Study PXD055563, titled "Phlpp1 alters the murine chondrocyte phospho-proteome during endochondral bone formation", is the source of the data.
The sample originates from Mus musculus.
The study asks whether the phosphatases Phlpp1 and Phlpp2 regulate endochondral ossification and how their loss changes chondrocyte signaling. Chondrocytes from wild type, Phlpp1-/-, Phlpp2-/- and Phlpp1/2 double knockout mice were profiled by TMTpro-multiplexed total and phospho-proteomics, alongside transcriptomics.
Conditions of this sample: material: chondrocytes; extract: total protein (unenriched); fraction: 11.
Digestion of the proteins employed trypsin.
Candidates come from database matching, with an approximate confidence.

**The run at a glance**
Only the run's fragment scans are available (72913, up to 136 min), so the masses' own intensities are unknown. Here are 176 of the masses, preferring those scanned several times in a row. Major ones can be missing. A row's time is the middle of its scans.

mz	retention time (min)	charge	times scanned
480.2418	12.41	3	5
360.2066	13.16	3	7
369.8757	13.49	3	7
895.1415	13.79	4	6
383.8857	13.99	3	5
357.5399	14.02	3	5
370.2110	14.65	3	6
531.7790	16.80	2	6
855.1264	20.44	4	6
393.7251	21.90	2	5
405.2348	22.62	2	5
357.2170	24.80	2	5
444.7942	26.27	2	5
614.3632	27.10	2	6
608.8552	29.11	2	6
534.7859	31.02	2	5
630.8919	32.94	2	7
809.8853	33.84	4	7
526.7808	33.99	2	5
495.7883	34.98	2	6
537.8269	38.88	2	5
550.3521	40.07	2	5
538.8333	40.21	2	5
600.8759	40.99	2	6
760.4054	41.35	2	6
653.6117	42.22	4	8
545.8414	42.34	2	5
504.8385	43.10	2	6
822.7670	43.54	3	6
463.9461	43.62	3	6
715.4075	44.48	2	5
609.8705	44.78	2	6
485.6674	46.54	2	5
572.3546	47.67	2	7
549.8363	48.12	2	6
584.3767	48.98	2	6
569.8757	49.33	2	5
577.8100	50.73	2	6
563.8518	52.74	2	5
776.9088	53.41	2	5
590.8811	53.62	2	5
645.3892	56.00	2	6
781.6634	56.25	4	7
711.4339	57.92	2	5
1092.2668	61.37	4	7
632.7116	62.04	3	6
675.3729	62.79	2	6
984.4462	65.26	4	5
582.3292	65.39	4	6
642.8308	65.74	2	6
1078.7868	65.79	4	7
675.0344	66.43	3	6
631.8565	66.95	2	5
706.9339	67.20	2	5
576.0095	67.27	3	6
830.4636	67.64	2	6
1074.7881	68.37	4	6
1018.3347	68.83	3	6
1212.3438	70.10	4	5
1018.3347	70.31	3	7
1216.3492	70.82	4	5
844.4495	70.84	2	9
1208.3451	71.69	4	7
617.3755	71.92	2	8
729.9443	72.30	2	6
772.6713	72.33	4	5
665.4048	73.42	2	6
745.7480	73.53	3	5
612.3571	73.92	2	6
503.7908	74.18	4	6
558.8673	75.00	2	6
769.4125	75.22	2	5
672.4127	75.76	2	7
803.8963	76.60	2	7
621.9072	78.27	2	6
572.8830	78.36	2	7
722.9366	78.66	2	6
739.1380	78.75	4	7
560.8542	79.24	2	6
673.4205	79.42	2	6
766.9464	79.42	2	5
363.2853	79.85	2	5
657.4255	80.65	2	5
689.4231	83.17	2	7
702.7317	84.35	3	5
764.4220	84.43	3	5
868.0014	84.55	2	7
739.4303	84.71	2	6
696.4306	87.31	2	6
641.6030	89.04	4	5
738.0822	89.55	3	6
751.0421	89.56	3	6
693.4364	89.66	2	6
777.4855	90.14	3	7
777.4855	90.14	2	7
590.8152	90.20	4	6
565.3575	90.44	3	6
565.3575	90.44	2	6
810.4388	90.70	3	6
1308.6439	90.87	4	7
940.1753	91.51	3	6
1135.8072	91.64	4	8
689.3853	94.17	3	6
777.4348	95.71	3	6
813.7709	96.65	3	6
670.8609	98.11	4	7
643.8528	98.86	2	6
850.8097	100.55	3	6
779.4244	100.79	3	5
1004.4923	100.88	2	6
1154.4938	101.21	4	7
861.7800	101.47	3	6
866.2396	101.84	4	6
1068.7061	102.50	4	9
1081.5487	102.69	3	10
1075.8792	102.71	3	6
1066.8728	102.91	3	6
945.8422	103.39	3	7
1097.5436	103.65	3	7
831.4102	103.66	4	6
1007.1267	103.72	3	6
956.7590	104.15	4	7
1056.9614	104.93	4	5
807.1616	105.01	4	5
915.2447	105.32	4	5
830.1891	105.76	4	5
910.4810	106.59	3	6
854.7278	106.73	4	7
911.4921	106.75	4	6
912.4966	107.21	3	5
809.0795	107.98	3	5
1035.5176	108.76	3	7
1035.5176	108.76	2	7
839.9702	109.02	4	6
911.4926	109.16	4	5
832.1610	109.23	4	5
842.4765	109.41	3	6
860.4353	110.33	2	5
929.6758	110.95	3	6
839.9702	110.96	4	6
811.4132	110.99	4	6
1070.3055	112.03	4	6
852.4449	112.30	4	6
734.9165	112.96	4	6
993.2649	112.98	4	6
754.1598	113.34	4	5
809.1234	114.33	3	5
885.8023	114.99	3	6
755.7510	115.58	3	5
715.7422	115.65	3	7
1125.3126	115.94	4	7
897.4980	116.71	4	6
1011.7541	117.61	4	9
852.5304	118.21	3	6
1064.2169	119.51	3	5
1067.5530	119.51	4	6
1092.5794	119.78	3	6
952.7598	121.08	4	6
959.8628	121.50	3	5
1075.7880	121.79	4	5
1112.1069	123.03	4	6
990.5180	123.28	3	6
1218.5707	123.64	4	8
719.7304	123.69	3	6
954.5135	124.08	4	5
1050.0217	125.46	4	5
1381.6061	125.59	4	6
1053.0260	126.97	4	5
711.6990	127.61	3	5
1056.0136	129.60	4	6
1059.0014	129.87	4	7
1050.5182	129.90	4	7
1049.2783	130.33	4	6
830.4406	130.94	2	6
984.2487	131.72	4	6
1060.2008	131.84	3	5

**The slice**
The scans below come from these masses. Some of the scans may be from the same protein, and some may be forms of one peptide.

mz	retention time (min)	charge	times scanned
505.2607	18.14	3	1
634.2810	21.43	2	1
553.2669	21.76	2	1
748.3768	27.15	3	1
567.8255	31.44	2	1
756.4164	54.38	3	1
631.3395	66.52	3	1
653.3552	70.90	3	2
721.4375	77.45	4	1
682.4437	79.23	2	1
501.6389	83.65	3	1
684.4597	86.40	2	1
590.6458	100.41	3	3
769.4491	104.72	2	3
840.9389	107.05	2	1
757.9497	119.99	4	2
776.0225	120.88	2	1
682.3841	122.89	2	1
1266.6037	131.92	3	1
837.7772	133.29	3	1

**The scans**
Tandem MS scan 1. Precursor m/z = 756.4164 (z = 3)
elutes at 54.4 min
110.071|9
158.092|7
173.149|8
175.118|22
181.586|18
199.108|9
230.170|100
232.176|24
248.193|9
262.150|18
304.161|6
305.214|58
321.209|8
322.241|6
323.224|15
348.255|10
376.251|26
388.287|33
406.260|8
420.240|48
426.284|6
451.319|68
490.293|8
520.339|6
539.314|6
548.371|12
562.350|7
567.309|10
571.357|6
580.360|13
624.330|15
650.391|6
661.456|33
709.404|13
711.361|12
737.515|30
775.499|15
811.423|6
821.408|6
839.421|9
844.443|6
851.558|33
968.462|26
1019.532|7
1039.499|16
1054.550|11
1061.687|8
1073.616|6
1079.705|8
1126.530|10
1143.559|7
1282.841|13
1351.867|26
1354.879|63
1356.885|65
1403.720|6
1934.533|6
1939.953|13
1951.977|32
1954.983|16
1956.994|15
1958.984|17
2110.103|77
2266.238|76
Explained peaks:
m/z 305.214: cleaved tag
m/z 420.240: b1+
m/z 451.319: y1+
m/z 539.314: a2+
m/z 562.350: y2-H2O+
m/z 567.309: b2+
m/z 571.357: y4++
m/z 580.360: y2+
m/z 624.330: b3+
m/z 650.391: y6++
m/z 709.404: y3+
m/z 711.361: b4+
m/z 811.423: a5+
m/z 821.408: b5-H2O+
m/z 839.421: b5+
m/z 844.443: b10++
m/z 968.462: b6+
m/z 1039.499: b7+
m/z 1126.530: b8+
Match: [TMTpro]-DFGSQEASK[TMTpro]EEK[TMTpro] 0.99
Source protein: von Willebrand factor A domain-containing protein 5A (Vwa5a, Q99KC8)

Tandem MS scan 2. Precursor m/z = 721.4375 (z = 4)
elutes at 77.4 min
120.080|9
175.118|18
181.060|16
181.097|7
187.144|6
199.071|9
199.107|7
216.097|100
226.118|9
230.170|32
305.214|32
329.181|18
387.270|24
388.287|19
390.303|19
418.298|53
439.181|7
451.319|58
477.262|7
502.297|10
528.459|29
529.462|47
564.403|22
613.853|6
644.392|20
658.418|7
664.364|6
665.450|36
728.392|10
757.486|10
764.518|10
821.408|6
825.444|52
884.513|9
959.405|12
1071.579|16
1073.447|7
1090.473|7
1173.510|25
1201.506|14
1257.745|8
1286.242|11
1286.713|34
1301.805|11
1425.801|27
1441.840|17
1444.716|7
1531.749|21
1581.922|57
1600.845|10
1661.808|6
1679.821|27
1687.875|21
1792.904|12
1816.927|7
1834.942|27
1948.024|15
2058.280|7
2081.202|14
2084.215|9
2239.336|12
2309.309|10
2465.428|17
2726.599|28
Explained peaks:
m/z 175.118: y1+
m/z 305.214: cleaved tag
m/z 387.270: y3+
m/z 390.303: a1+
m/z 418.298: b1+
m/z 439.181: internal PPED
m/z 502.297: y4+
m/z 644.392: b3+
m/z 658.418: internal PQK[TMTpro]
m/z 728.392: y6+
m/z 757.486: internal K[TMTpro]PQV
m/z 825.444: y7+
m/z 884.513: internal PEPQK[TMTpro]
m/z 1257.745: y8+
m/z 1301.805: b6+
m/z 1581.922: y11+
m/z 2058.280: b10+
m/z 2239.336: y14+
m/z 2465.428: y16+
Match: [TMTpro]-LPEPQK[TMTpro]PQVK[TMTpro]PPEDIVR 0.99
Source protein: Tight junction protein 1 (Tjp1, P39447)

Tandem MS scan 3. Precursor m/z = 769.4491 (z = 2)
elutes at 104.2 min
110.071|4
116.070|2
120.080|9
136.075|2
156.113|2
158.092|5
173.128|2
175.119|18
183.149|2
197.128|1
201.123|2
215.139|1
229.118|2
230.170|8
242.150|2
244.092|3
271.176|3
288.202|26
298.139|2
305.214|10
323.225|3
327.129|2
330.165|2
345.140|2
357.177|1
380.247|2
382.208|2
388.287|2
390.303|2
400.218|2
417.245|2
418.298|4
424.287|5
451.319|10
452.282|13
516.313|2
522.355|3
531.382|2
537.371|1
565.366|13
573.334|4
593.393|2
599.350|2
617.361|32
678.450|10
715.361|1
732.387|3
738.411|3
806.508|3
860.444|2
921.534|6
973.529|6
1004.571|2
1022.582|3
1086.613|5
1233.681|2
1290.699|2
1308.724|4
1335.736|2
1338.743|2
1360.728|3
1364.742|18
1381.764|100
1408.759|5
Explained peaks:
m/z 120.080: imm F
m/z 158.092: y1-NH3+
m/z 173.128: internal TV-CO
m/z 175.119: y1+
m/z 201.123: internal TV
m/z 229.118: internal VE
m/z 242.150: internal LQ
m/z 244.092: internal QD
m/z 271.176: y2-NH3+
m/z 288.202: y2+
m/z 305.214: cleaved tag
m/z 327.129: internal QDT-H2O
m/z 330.165: internal TVE
m/z 345.140: internal QDT
m/z 357.177: internal LQD
m/z 400.218: y3-NH3+
m/z 417.245: y3+
m/z 424.287: a1+
m/z 452.282: b1+
m/z 516.313: y4+
m/z 537.371: a2+
m/z 565.366: b2+
m/z 599.350: y5-H2O+
m/z 617.361: y5+
m/z 678.450: b3+
m/z 715.361: y6-NH3+
m/z 732.387: y6+
m/z 806.508: b4+
m/z 860.444: y7+
m/z 921.534: b5+
m/z 973.529: y8+
m/z 1004.571: b6-H2O+
m/z 1022.582: b6+
m/z 1086.613: y9+
Match: [TMTpro]-FLLQDTVELR 0.99
Source protein: Eukaryotic translation initiation factor 4 gamma 2 (Eif4g2, Q62448)

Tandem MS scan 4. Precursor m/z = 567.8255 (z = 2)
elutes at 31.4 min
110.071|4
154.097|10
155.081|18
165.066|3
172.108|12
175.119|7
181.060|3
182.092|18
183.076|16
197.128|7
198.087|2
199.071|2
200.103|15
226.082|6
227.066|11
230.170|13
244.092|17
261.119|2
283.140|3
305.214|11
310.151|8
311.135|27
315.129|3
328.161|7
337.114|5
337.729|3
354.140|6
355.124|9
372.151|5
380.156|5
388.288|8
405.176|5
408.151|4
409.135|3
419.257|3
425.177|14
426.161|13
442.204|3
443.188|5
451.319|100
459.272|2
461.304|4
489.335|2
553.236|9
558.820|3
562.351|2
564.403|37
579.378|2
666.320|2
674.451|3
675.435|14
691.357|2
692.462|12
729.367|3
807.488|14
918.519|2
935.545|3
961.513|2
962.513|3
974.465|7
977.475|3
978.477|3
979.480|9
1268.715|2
Explained peaks:
m/z 172.108: a2+
m/z 182.092: b2-H2O+
m/z 183.076: b2-NH3+
m/z 200.103: b2+
m/z 244.092: internal QD
m/z 305.214: cleaved tag
m/z 310.151: b3-H2O+
m/z 311.135: b3-NH3+
m/z 315.129: internal AQD
m/z 328.161: b3+
m/z 372.151: internal QDQ
m/z 425.177: b4-H2O+
m/z 426.161: b4-NH3+
m/z 443.188: b4+
m/z 451.319: y1+
m/z 459.272: y5-H2O++
m/z 553.236: b5-H2O+
m/z 558.820: p-H2O++
m/z 564.403: y2+
m/z 666.320: b6-H2O+
m/z 674.451: y3-H2O+
m/z 675.435: y3-NH3+
m/z 692.462: y3+
m/z 807.488: y4+
m/z 918.519: y5-NH3+
m/z 935.545: y5+
Match: QAQDQIK[TMTpro] 0.99
Source protein: Ezrin (Ezr, P26040)

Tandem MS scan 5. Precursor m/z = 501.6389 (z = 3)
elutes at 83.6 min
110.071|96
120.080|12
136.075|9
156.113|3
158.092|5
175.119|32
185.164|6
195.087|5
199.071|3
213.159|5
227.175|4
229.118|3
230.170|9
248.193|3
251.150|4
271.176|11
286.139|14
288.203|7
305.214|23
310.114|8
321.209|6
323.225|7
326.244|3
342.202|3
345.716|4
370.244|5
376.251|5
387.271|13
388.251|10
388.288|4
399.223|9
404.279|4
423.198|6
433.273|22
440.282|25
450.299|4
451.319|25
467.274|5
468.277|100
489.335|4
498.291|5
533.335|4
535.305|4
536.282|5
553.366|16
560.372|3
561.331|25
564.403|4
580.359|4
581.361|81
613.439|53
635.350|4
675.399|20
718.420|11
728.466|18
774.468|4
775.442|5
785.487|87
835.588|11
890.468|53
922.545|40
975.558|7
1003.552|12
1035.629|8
Explained peaks:
m/z 110.071: imm H
m/z 136.075: imm Y
m/z 158.092: y1-NH3+
m/z 175.119: y1+
m/z 185.164: internal IV-CO
m/z 195.087: internal HG
m/z 213.159: internal IV
m/z 227.175: internal LI
m/z 229.118: internal DL
m/z 251.150: internal LH
m/z 271.176: y2-NH3+
m/z 286.139: internal GDL
m/z 288.203: y2+
m/z 305.214: cleaved tag
m/z 310.114: internal HGD
m/z 326.244: internal LIV
m/z 342.202: internal DLI
m/z 370.244: y3-NH3+
m/z 387.271: y3+
m/z 399.223: internal GDLI
m/z 423.198: internal LHGD
m/z 440.282: a1+
m/z 468.277: b1+
m/z 553.366: a2+
m/z 581.361: b2+
m/z 613.439: y5+
m/z 718.420: b3+
m/z 728.466: y6+
m/z 775.442: b4+
m/z 785.487: y7+
m/z 890.468: b5+
m/z 922.545: y8+
m/z 975.558: a6+
m/z 1003.552: b6+
m/z 1035.629: y9+
Match: [TMTpro]-YLHGDLIVIR 0.99
Source protein: Chondroitin sulfate N-acetylgalactosaminyltransferase 2 (Csgalnact2, Q8C1F4)

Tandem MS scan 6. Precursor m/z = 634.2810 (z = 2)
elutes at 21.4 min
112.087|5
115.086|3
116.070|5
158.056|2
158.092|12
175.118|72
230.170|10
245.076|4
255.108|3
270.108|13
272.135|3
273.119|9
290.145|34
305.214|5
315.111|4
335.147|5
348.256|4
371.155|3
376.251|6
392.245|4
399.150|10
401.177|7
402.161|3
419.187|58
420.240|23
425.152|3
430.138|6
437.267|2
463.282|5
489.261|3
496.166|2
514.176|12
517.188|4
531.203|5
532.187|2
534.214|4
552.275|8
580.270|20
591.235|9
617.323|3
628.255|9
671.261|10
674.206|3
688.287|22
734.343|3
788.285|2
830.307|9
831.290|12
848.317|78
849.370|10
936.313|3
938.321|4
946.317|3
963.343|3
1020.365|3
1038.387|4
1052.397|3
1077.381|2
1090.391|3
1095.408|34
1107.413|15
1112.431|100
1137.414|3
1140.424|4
Explained peaks:
m/z 112.087: imm R-NH3
m/z 158.092: y1-NH3+
m/z 175.118: y1+
m/z 245.076: internal DE
m/z 270.108: internal PGD
m/z 272.135: y2-H2O+
m/z 273.119: y2-NH3+
m/z 290.145: y2+
m/z 305.214: cleaved tag
m/z 315.111: internal C[Carbamidomethyl]PG
m/z 392.245: a1+
m/z 399.150: internal PGDE
m/z 401.177: y3-H2O+
m/z 402.161: y3-NH3+
m/z 419.187: y3+
m/z 420.240: b1+
m/z 430.138: internal C[Carbamidomethyl]PGD
m/z 514.176: internal PGDED
m/z 517.188: y4-NH3+
m/z 534.214: y4+
m/z 552.275: a2+
m/z 580.270: b2+
m/z 591.235: y5+
m/z 671.261: y6-NH3+
m/z 688.287: y6+
m/z 734.343: b4+
m/z 830.307: y7-H2O+
m/z 831.290: y7-NH3+
m/z 848.317: y7+
m/z 849.370: b5+
Match: [TMTpro]-DC[Carbamidomethyl]PGDEDR 0.99
Source protein: Coiled-coil domain-containing protein 22 (Ccdc22, Q9JIG7)

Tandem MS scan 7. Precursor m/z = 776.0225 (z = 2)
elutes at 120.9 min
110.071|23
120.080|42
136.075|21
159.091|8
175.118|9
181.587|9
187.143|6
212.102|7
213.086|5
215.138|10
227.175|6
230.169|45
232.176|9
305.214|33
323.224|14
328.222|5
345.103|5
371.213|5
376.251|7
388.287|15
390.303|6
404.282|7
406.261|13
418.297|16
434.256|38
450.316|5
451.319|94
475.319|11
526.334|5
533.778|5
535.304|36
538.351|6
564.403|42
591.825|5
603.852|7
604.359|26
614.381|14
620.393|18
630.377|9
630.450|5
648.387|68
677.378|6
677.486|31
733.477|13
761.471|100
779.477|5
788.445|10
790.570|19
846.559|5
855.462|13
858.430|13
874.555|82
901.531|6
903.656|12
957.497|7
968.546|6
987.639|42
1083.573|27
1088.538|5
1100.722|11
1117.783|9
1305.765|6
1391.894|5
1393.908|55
Explained peaks:
m/z 187.143: internal TL-CO
m/z 215.138: internal TL
m/z 227.175: internal LL
m/z 305.214: cleaved tag
m/z 328.222: internal TLL
m/z 406.261: a1+
m/z 434.256: b1+
m/z 451.319: y1+
m/z 535.304: b2+
m/z 564.403: y2+
m/z 620.393: a3+
m/z 630.377: b3-H2O+
m/z 648.387: b3+
m/z 677.486: y3+
m/z 733.477: a4+
m/z 761.471: b4+
m/z 790.570: y4+
m/z 846.559: a5+
m/z 874.555: b5+
m/z 903.656: y5+
m/z 987.639: b6+
m/z 1100.722: b7+
m/z 1117.783: y7+
Match: [TMTpro]-ETLLLLLK[TMTpro] 0.95
Source protein: von Willebrand factor A domain-containing protein 5A (Vwa5a, Q99KC8)

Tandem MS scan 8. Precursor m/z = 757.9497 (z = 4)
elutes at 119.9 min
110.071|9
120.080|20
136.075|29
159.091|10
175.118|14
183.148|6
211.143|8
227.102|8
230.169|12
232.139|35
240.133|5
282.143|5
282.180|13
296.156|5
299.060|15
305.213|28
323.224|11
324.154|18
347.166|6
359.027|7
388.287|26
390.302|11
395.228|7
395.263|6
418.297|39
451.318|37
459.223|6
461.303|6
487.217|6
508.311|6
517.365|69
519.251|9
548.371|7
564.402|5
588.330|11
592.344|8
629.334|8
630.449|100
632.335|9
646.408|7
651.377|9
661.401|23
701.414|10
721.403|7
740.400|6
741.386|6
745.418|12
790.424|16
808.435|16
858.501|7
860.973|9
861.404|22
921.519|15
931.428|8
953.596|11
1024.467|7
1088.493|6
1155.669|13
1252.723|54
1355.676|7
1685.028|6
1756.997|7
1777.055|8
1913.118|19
Explained peaks:
m/z 136.075: imm Y
m/z 175.118: y1+
m/z 183.148: internal LP-CO
m/z 211.143: internal LP
m/z 227.102: internal PE
m/z 232.139: y2+
m/z 282.143: internal PPS
m/z 305.213: cleaved tag
m/z 324.154: internal PPE
m/z 347.166: y3+
m/z 390.302: a1+
m/z 395.228: internal PPSI
m/z 418.297: b1+
m/z 487.217: internal PPEY
m/z 508.311: internal PPSII
m/z 517.365: b2+
m/z 519.251: y5+
m/z 630.449: b3+
m/z 632.335: y6+
m/z 661.401: internal PMK[TMTpro]
m/z 745.418: y7+
m/z 858.501: y8+
m/z 953.596: b6+
m/z 1155.669: y11+
m/z 1252.723: y12+
m/z 1685.028: y13+
m/z 1777.055: b10+
m/z 1913.118: y15+
Match: [TMTpro]-IVLPPEYPMK[TMTpro]PPSIILLTAN[Deamidated]GR 0.99
Source protein: Ubiquitin-conjugating enzyme E2 J1 (Ube2j1, Q9JJZ4)

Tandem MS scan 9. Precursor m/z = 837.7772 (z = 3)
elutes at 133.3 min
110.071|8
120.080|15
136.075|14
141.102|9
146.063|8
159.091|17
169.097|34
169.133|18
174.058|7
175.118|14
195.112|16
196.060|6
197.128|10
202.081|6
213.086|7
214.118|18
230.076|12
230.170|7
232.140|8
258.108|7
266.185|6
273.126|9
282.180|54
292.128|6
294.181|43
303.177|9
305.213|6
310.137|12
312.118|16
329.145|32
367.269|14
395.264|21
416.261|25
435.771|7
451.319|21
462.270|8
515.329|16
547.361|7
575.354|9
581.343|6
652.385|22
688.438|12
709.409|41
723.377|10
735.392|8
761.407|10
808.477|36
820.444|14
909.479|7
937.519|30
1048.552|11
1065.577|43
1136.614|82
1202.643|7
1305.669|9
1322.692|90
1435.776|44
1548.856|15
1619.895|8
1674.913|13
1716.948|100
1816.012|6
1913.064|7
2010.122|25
Explained peaks:
m/z 110.071: imm H
m/z 141.102: internal PA-CO
m/z 146.063: a1+
m/z 159.091: imm W
m/z 169.097: internal PA
m/z 169.133: internal PV-CO
m/z 174.058: b1+
m/z 175.118: y1+
m/z 195.112: internal PP
m/z 197.128: internal PV
m/z 202.081: internal ND-CO
m/z 213.086: internal DP
m/z 214.118: internal VN
m/z 230.076: internal ND
m/z 232.140: y2+
m/z 258.108: internal QE
m/z 273.126: b2+
m/z 282.180: internal PAL
m/z 294.181: internal PPV
m/z 303.177: y3+
m/z 310.137: internal DPP
m/z 329.145: internal VND
m/z 395.264: internal PALL
m/z 416.261: y4+
m/z 462.270: internal PPVPA
m/z 515.329: y5+
m/z 575.354: internal PPVPAL
m/z 581.343: internal PALLW
m/z 652.385: y6+
m/z 709.409: y7+
m/z 808.477: y8+
m/z 937.519: y9+
m/z 1065.577: y10+
m/z 1136.614: y11+
m/z 1305.669: y12-NH3+
m/z 1322.692: y12+
m/z 1435.776: y13+
m/z 1548.856: y14+
m/z 1619.895: y15+
m/z 1716.948: y16+
m/z 1816.012: y17+
m/z 1913.064: y18+
m/z 2010.122: y19+
Match: [Acetyl]-MVNDPPVPALLWAQEVGHVLAGR 0.99
Source protein: Seipin (Bscl2, Q9Z2E9)

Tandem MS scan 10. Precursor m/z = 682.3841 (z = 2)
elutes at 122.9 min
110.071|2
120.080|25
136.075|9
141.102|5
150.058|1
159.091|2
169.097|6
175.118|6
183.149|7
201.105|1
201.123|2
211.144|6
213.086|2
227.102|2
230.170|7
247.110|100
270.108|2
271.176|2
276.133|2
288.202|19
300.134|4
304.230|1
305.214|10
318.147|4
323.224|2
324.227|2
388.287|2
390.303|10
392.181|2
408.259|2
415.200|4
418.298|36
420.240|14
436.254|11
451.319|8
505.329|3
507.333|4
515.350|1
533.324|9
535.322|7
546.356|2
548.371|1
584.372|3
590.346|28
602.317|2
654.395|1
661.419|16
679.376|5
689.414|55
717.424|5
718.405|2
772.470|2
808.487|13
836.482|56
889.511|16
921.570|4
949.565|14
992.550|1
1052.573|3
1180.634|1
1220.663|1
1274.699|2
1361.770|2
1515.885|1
Explained peaks:
m/z 120.080: imm F
m/z 141.102: internal PA-CO
m/z 150.058: y1+
m/z 169.097: internal PA
m/z 183.149: internal IP-CO
m/z 211.144: internal IP
m/z 247.110: y2+
m/z 305.214: cleaved tag
m/z 318.147: y3+
m/z 415.200: y4+
m/z 420.240: b1+
m/z 505.329: a2+
m/z 533.324: b2+
m/z 590.346: b3+
m/z 661.419: a4+
m/z 689.414: b4+
m/z 808.487: a5+
m/z 836.482: b5+
m/z 921.570: a6+
m/z 949.565: b6+
Match: [TMTpro]-DLGVFIPAPM 0.99
Source protein: Eukaryotic translation initiation factor 4 gamma 2 (Eif4g2, Q62448)

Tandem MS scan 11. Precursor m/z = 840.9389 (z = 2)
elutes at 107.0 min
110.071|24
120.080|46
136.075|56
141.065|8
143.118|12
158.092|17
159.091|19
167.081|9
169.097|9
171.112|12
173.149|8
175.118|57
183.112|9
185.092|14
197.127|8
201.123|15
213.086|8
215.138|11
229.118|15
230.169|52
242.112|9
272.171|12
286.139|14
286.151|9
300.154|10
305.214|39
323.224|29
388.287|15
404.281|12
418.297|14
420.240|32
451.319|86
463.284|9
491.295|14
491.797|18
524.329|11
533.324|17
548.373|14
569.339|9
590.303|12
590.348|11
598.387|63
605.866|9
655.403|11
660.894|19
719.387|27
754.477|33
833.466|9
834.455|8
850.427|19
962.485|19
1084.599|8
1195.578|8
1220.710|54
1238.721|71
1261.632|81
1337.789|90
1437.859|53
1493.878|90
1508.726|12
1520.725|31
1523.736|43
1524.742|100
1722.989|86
Explained peaks:
m/z 158.092: y1-NH3+
m/z 159.091: imm W
m/z 175.118: y1+
m/z 286.151: y3-NH3+
m/z 305.214: cleaved tag
m/z 420.240: b1+
m/z 533.324: b2+
m/z 590.303: y5+
m/z 590.348: b3+
m/z 719.387: b4+
m/z 850.427: b5+
m/z 962.485: y8+
m/z 1261.632: y11+
Match: [TMTpro]-DLGEMLQTWGAR 0.99
Source protein: Coiled-coil domain-containing protein 22 (Ccdc22, Q9JIG7)

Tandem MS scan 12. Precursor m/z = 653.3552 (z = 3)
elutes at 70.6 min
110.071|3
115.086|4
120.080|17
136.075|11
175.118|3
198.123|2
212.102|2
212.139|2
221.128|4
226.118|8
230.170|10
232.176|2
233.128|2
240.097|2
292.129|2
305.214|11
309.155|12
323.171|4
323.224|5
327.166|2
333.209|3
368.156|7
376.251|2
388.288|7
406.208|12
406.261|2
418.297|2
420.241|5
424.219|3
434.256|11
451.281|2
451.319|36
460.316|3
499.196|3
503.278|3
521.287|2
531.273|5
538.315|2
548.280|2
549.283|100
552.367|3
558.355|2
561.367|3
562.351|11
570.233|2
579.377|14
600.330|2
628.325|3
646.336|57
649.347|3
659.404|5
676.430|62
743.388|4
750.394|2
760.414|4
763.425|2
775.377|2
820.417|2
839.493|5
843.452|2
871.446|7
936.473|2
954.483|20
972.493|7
Explained peaks:
m/z 120.080: imm F
m/z 136.075: imm Y
m/z 198.123: internal PQ-CO
m/z 226.118: internal PQ
m/z 305.214: cleaved tag
m/z 309.155: internal PQT-H2O
m/z 323.171: internal PPQ
m/z 327.166: internal PQT
m/z 406.261: a1+
m/z 424.219: internal PPQT
m/z 434.256: b1+
m/z 451.319: y1+
m/z 521.287: a2+
m/z 531.273: b2-H2O+
m/z 549.283: b2+
m/z 561.367: y2-H2O+
m/z 562.351: y2-NH3+
m/z 579.377: y2+
m/z 628.325: b3-H2O+
m/z 646.336: b3+
m/z 659.404: y3-NH3+
m/z 676.430: y3+
m/z 743.388: b4+
m/z 839.493: y4+
m/z 843.452: a5+
m/z 871.446: b5+
m/z 954.483: b6-H2O+
m/z 972.493: b6+
Match: [TMTpro]-EDPPQTFYPQK[TMTpro] 0.99
Source protein: Tight junction protein 1 (Tjp1, P39447)

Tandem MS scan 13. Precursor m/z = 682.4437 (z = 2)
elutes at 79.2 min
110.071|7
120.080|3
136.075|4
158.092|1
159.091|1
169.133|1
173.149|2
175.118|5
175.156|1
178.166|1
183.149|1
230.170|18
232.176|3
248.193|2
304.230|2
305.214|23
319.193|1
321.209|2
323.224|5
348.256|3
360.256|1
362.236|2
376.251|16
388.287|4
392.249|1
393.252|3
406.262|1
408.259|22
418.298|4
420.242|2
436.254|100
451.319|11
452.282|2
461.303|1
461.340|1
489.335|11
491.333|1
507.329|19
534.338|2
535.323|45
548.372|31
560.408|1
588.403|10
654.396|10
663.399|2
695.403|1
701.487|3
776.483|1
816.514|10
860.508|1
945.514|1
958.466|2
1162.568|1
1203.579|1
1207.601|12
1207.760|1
Explained peaks:
m/z 305.214: cleaved tag
m/z 348.256: a1+
m/z 376.251: b1+
m/z 451.319: y1+
m/z 461.340: a2+
m/z 489.335: b2+
m/z 548.372: y2+
m/z 560.408: a3+
m/z 588.403: b3+
m/z 663.399: y3+
m/z 701.487: b4+
m/z 776.483: y4+
m/z 816.514: b5+
Match: [TMTpro]-AIVIDPK[TMTpro] 0.99
Source protein: Cell division cycle protein 27 homolog (Cdc27, A2A6Q5)

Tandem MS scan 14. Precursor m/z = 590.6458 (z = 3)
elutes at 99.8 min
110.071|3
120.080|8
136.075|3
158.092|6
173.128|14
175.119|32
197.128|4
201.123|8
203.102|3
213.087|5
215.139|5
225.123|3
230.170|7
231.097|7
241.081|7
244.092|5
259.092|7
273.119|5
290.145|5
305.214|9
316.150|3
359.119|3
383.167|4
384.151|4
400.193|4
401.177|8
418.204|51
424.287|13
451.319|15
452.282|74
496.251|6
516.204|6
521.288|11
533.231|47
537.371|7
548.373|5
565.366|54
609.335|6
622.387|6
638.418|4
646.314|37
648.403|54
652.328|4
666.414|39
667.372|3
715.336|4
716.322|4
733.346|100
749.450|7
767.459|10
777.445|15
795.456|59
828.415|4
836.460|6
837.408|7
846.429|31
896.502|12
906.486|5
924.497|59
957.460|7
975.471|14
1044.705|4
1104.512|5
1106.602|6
Explained peaks:
m/z 120.080: imm F
m/z 158.092: y1-NH3+
m/z 173.128: internal LS-CO
m/z 175.119: y1+
m/z 197.128: internal LT-H2O
m/z 201.123: internal LS
m/z 203.102: internal TE-CO
m/z 213.087: internal TE-H2O
m/z 215.139: internal LT
m/z 231.097: internal TE
m/z 241.081: internal EE-H2O
m/z 244.092: internal DQ
m/z 259.092: internal EE
m/z 273.119: y2-NH3+
m/z 290.145: y2+
m/z 305.214: cleaved tag
m/z 316.150: internal SLD
m/z 359.119: internal DQD
m/z 400.193: y3-H2O+
m/z 401.177: y3-NH3+
m/z 418.204: y3+
m/z 424.287: a1+
m/z 452.282: b1+
m/z 516.204: y4-NH3+
m/z 533.231: y4+
m/z 537.371: a2+
m/z 565.366: b2+
m/z 638.418: a3+
m/z 646.314: y5+
m/z 648.403: b3-H2O+
m/z 666.414: b3+
m/z 715.336: y6-H2O+
m/z 716.322: y6-NH3+
m/z 733.346: y6+
m/z 767.459: a4+
m/z 777.445: b4-H2O+
m/z 795.456: b4+
m/z 828.415: y7-H2O+
m/z 846.429: y7+
m/z 896.502: a5+
m/z 906.486: b5-H2O+
m/z 924.497: b5+
m/z 957.460: y8-H2O+
m/z 975.471: y8+
m/z 1104.512: y9+
m/z 1106.602: b7-H2O+
Match: [TMTpro]-FLTEELSLDQDR 0.99
Source protein: D-dopachrome decarboxylase (Ddt, O35215)

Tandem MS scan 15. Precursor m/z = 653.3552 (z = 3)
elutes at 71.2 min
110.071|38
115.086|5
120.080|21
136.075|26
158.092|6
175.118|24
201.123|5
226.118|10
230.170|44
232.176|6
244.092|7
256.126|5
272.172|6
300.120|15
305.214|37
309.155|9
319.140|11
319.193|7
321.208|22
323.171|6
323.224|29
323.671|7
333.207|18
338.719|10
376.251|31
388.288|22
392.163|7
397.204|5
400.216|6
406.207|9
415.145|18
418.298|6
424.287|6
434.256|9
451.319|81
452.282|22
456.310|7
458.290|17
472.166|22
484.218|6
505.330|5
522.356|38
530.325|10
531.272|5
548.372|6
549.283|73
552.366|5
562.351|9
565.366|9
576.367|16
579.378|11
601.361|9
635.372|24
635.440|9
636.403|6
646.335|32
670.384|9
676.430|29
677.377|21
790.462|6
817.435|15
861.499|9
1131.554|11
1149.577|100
Same precursor as scan 12. The peaks in common include scan 12's b1+, b2+, b3+, y1+, y2+ and y3+.
Explained peaks:
m/z 120.080: imm F
m/z 136.075: imm Y
m/z 305.214: cleaved tag
m/z 323.171: internal PPQ
m/z 338.719: y3++
m/z 434.256: b1+
m/z 451.319: y1+
m/z 531.272: b2-H2O+
m/z 549.283: b2+
m/z 562.351: y2-NH3+
m/z 579.378: y2+
m/z 646.335: b3+
m/z 676.430: y3+
Match: [TMTpro]-EDPPQTFYPQK[TMTpro] 0.99
Source protein: Tight junction protein 1 (Tjp1, P39447)

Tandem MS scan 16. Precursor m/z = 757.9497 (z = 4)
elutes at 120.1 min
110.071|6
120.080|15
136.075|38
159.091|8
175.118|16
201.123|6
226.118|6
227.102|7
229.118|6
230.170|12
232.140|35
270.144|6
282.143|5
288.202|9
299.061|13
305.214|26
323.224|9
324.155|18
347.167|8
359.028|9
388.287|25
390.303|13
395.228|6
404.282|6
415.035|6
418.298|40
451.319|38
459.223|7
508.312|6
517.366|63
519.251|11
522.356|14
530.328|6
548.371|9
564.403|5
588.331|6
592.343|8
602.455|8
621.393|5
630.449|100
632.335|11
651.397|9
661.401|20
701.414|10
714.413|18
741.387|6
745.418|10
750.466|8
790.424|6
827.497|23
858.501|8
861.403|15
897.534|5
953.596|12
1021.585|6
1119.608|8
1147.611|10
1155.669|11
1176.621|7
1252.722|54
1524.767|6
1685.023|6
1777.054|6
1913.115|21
The same precursor as scan 8 and at about the same time. The peaks in common include that scan's y5+, y6+, y7+, y8+, y11+, y12+, y13+ and y15+.
Explained peaks:
m/z 136.075: imm Y
m/z 175.118: y1+
m/z 201.123: internal SI
m/z 227.102: internal PE
m/z 232.140: y2+
m/z 282.143: internal PPS
m/z 305.214: cleaved tag
m/z 324.155: internal PPE
m/z 347.167: y3+
m/z 390.303: a1+
m/z 395.228: internal PPSI
m/z 418.298: b1+
m/z 508.312: internal PPSII
m/z 517.366: b2+
m/z 519.251: y5+
m/z 602.455: a3+
m/z 621.393: internal PPSIIL
m/z 630.449: b3+
m/z 632.335: y6+
m/z 661.401: internal PMK[TMTpro]
m/z 745.418: y7+
m/z 858.501: y8+
m/z 953.596: b6+
m/z 1155.669: y11+
m/z 1252.722: y12+
m/z 1685.023: y13+
m/z 1777.054: b10+
m/z 1913.115: y15+
Match: [TMTpro]-IVLPPEYPMK[TMTpro]PPSIILLTAN[Deamidated]GR 0.98
Source protein: Ubiquitin-conjugating enzyme E2 J1 (Ube2j1, Q9JJZ4)

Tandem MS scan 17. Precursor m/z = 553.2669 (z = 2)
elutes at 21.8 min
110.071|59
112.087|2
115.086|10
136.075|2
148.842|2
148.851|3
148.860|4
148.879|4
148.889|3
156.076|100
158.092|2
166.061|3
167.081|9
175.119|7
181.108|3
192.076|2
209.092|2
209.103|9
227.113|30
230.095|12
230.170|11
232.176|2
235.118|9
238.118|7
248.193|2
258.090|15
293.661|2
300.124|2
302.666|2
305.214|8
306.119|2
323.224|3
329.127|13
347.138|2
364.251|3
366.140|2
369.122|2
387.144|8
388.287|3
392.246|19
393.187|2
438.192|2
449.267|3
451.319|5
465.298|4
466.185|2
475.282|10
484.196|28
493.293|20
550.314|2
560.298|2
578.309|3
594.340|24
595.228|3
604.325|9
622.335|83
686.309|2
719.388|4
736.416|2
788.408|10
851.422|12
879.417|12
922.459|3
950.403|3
Explained peaks:
m/z 110.071: imm H
m/z 156.076: y1+
m/z 209.103: y2-H2O+
m/z 227.113: y2+
m/z 230.095: internal PC[Carbamidomethyl]-CO
m/z 258.090: internal PC[Carbamidomethyl]
m/z 305.214: cleaved tag
m/z 329.127: internal PC[Carbamidomethyl]A
m/z 364.251: a1+
m/z 387.144: y3+
m/z 392.246: b1+
m/z 465.298: a2+
m/z 466.185: y4-H2O+
m/z 475.282: b2-H2O+
m/z 484.196: y4+
m/z 493.293: b2+
m/z 594.340: a3+
m/z 595.228: y5-H2O+
m/z 604.325: b3-H2O+
m/z 622.335: b3+
m/z 719.388: b4+
m/z 851.422: a5+
m/z 879.417: b5+
Match: [TMTpro]-STEPC[Carbamidomethyl]AH 0.99
Source protein: D-dopachrome decarboxylase (Ddt, O35215)

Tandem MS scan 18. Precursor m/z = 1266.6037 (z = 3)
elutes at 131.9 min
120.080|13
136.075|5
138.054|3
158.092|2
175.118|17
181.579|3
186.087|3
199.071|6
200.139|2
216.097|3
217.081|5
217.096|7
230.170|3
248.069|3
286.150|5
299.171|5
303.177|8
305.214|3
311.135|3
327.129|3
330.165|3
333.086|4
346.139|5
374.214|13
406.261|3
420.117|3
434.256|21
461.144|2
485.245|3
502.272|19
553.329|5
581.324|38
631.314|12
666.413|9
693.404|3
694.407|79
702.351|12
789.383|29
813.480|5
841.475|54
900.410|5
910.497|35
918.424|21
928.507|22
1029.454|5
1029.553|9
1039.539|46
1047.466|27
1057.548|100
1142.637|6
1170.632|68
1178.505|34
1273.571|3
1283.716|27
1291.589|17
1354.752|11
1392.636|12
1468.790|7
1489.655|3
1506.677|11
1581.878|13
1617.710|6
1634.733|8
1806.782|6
Explained peaks:
m/z 120.080: imm F
m/z 136.075: imm Y
m/z 158.092: y1-NH3+
m/z 175.118: y1+
m/z 186.087: internal AN
m/z 199.071: internal SE-H2O
m/z 216.097: internal NT
m/z 217.081: internal SE
m/z 248.069: internal SC[Carbamidomethyl]
m/z 286.150: y2-NH3+
m/z 299.171: internal LAN
m/z 303.177: y2+
m/z 305.214: cleaved tag
m/z 330.165: internal SEL
m/z 333.086: internal C[Carbamidomethyl]GD
m/z 374.214: y3+
m/z 406.261: a1+
m/z 420.117: internal SC[Carbamidomethyl]GD
m/z 434.256: b1+
m/z 461.144: internal C[Carbamidomethyl]GDQ
m/z 485.245: y4-NH3+
m/z 502.272: y4+
m/z 553.329: a2+
m/z 581.324: b2+
m/z 631.314: y5+
m/z 666.413: a3+
m/z 694.407: b3+
m/z 702.351: y6+
m/z 789.383: y7+
m/z 813.480: a4+
m/z 841.475: b4+
m/z 900.410: y8-H2O+
m/z 910.497: b5-H2O+
m/z 918.424: y8+
m/z 928.507: b5+
m/z 1029.454: y9-H2O+
m/z 1029.553: a6+
m/z 1039.539: b6-H2O+
m/z 1047.466: y9+
m/z 1057.548: b6+
m/z 1142.637: a7+
m/z 1170.632: b7+
m/z 1178.505: y10+
m/z 1273.571: y11-H2O+
m/z 1283.716: b8+
m/z 1291.589: y11+
m/z 1354.752: b9+
m/z 1392.636: y12+
m/z 1468.790: b10+
m/z 1489.655: y13-NH3+
m/z 1506.677: y13+
m/z 1581.878: b11+
m/z 1617.710: y14-NH3+
m/z 1634.733: y14+
m/z 1806.782: y16+
Match: [TMTpro]-EFIFSELLANLYSC[Carbamidomethyl]GDQNTLMEESAEQAQR 0.99
Source protein: Dynamin-1 (Dnm1, P39053)

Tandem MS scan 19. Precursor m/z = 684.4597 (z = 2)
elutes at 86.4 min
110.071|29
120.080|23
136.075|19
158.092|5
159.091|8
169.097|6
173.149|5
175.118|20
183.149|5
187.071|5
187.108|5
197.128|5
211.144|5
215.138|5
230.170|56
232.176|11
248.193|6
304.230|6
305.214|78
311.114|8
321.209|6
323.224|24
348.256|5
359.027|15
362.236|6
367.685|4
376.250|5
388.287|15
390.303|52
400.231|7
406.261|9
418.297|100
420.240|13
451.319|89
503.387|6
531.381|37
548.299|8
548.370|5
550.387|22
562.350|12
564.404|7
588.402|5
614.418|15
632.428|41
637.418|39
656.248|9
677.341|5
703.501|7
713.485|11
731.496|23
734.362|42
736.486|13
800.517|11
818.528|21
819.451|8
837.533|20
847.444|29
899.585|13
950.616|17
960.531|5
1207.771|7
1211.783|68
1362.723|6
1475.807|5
Explained peaks:
m/z 169.097: internal VS-H2O
m/z 187.108: internal VS
m/z 197.128: internal IT-H2O
m/z 215.138: internal IT
m/z 305.214: cleaved tag
m/z 390.303: a1+
m/z 418.297: b1+
m/z 451.319: y1+
m/z 503.387: a2+
m/z 531.381: b2+
m/z 550.387: y2+
m/z 614.418: b3-H2O+
m/z 632.428: b3+
m/z 637.418: y3+
m/z 703.501: a4+
m/z 713.485: b4-H2O+
m/z 731.496: b4+
m/z 736.486: y4+
m/z 800.517: b5-H2O+
m/z 818.528: b5+
m/z 837.533: y5+
m/z 899.585: b6-H2O+
m/z 950.616: y6+
Match: [TMTpro]-IITVSVK[TMTpro] 0.99
Source protein: Eukaryotic translation initiation factor 4 gamma 3 (Eif4g3, Q80XI3)

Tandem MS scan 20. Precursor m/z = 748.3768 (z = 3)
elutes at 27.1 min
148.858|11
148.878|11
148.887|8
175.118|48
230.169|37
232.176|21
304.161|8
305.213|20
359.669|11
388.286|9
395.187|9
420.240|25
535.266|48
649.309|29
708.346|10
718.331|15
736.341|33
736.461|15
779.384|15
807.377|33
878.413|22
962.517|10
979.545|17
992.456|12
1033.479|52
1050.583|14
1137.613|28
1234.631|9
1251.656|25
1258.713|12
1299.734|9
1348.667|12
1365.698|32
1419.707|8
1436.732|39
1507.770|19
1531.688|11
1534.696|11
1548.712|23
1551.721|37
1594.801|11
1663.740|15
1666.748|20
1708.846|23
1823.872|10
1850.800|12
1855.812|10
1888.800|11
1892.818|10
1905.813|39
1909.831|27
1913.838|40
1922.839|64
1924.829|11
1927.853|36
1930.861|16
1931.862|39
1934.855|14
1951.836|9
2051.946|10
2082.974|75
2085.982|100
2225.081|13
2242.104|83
Explained peaks:
m/z 175.118: y1+
m/z 304.161: y2+
m/z 305.213: cleaved tag
m/z 420.240: b1+
m/z 535.266: b2+
m/z 649.309: b3+
m/z 708.346: a4+
m/z 718.331: b4-H2O+
m/z 736.341: b4+
m/z 736.461: y3+
m/z 779.384: a5+
m/z 807.377: b5+
m/z 878.413: b6+
m/z 962.517: y5-NH3+
m/z 979.545: y5+
m/z 992.456: b7+
m/z 1050.583: y6+
m/z 1137.613: y7+
m/z 1234.631: y8-NH3+
m/z 1251.656: y8+
m/z 1348.667: y9-NH3+
m/z 1365.698: y9+
m/z 1419.707: y10-NH3+
m/z 1436.732: y10+
m/z 1507.770: y11+
m/z 1594.801: y12+
m/z 1708.846: y13+
m/z 1823.872: y14+
Match: [TMTpro]-DDNSAANNSANEK[TMTpro]ER 0.99
Source protein: Eukaryotic translation initiation factor 4 gamma 2 (Eif4g2, Q62448)

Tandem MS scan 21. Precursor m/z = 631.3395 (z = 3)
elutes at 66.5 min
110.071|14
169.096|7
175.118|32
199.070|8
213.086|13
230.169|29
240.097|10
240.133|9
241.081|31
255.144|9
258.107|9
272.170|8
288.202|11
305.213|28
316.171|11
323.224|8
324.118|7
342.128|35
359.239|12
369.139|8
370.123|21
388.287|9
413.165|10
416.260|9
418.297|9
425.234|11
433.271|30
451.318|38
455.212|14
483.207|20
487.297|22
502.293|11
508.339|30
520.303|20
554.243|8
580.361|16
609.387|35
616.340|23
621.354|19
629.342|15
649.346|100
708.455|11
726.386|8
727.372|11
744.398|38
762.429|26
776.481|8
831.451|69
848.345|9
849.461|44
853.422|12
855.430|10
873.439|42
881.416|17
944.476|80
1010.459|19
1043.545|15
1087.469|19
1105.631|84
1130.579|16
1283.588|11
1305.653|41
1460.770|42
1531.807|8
Explained peaks:
m/z 175.118: y1+
m/z 240.097: internal EQ-H2O
m/z 258.107: internal EQ
m/z 288.202: y2+
m/z 305.213: cleaved tag
m/z 359.239: y3+
m/z 433.271: b1+
m/z 487.297: y4+
m/z 502.293: b2-H2O+
m/z 520.303: b2+
m/z 616.340: y5+
m/z 621.354: a3+
m/z 649.346: b3+
m/z 726.386: y6-H2O+
m/z 727.372: y6-NH3+
m/z 744.398: y6+
m/z 762.429: b4+
m/z 831.451: b5-H2O+
m/z 849.461: b5+
m/z 855.430: y7-H2O+
m/z 873.439: y7+
m/z 944.476: y8+
m/z 1043.545: y9+
m/z 1130.579: y10+
Match: [TMTpro]-QSELSVAEQEQALR 0.99
Source protein: Coiled-coil domain-containing protein 22 (Ccdc22, Q9JIG7)

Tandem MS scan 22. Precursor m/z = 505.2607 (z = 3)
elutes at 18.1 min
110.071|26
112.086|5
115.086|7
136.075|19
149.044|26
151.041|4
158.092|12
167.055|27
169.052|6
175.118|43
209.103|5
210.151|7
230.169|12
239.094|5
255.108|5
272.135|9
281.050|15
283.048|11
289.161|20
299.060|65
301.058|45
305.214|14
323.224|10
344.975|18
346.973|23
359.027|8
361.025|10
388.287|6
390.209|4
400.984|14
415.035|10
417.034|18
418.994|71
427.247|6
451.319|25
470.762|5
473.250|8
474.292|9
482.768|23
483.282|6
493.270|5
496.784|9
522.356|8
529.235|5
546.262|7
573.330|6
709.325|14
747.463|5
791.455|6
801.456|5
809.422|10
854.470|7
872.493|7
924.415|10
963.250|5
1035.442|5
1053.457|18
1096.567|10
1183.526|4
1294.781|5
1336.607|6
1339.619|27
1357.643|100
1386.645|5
Explained peaks:
m/z 112.086: imm R-NH3
m/z 136.075: imm Y
m/z 158.092: y1-NH3+
m/z 175.118: y1+
m/z 272.135: y2-NH3+
m/z 289.161: y2+
m/z 305.214: cleaved tag
m/z 529.235: y4-NH3+
m/z 546.262: y4+
m/z 573.330: b2-NH3+
m/z 709.325: y5+
m/z 924.415: y7+
m/z 1035.442: y8-H2O+
m/z 1053.457: y8+
m/z 1096.567: b6+
Match: [TMTpro]-RESQYQENR 0.99
Source protein: DISP complex protein LRCH3 (Lrch3, Q8BVU0)

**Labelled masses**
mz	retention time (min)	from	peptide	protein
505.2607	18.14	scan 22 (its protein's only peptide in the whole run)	[TMTpro]-RESQYQENR	Lrch3 (rests on one peptide)
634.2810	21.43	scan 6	[TMTpro]-DC[Carbamidomethyl]PGDEDR	Ccdc22
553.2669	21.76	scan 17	[TMTpro]-STEPC[Carbamidomethyl]AH	Ddt
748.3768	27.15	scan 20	[TMTpro]-DDNSAANNSANEK[TMTpro]ER	Eif4g2
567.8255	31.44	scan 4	QAQDQIK[TMTpro]	Ezr
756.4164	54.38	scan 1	[TMTpro]-DFGSQEASK[TMTpro]EEK[TMTpro]	Vwa5a
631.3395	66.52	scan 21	[TMTpro]-QSELSVAEQEQALR	Ccdc22
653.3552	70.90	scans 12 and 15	[TMTpro]-EDPPQTFYPQK[TMTpro]	Tjp1
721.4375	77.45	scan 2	[TMTpro]-LPEPQK[TMTpro]PQVK[TMTpro]PPEDIVR	Tjp1
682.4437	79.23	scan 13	[TMTpro]-AIVIDPK[TMTpro]	Cdc27
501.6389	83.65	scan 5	[TMTpro]-YLHGDLIVIR	Csgalnact2
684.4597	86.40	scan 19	[TMTpro]-IITVSVK[TMTpro]	Eif4g3
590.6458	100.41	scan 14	[TMTpro]-FLTEELSLDQDR	Ddt
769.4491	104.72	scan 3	[TMTpro]-FLLQDTVELR	Eif4g2
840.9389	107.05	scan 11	[TMTpro]-DLGEMLQTWGAR	Ccdc22
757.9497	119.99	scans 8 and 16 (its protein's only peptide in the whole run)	[TMTpro]-IVLPPEYPMK[TMTpro]PPSIILLTAN[Deamidated]GR	Ube2j1 (rests on one peptide)
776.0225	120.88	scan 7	[TMTpro]-ETLLLLLK[TMTpro]	Vwa5a
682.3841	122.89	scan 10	[TMTpro]-DLGVFIPAPM	Eif4g2
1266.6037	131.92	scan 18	[TMTpro]-EFIFSELLANLYSC[Carbamidomethyl]GDQNTLMEESAEQAQR	Dnm1
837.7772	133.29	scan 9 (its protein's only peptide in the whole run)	[Acetyl]-MVNDPPVPALLWAQEVGHVLAGR	Bscl2 (rests on one peptide)

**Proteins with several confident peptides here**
- Scans 1 and 7: 2 peptides of von Willebrand factor A domain-containing protein 5A (Vwa5a, Q99KC8). These scans cover residues 311-318 and 558-569 of its 793 residues.
- Scans 2, 12 and 15: 2 peptides of Tight junction protein 1 (Tjp1, P39447). These scans cover residues 1325-1341 and 1489-1499 of its 1745 residues.
- Scans 3, 10 and 20: 3 peptides of Eukaryotic translation initiation factor 4 gamma 2 (Eif4g2, Q62448). These scans cover residues 59-73, 296-305 and 333-342 of its 906 residues.
- Scans 6, 11 and 21: 3 peptides of Coiled-coil domain-containing protein 22 (Ccdc22, Q9JIG7). These scans cover residues 221-228, 271-282 and 371-384 of its 627 residues.
- Scans 14 and 17: 2 peptides of D-dopachrome decarboxylase (Ddt, O35215). These scans cover residues 53-59 and 84-95 of its 118 residues.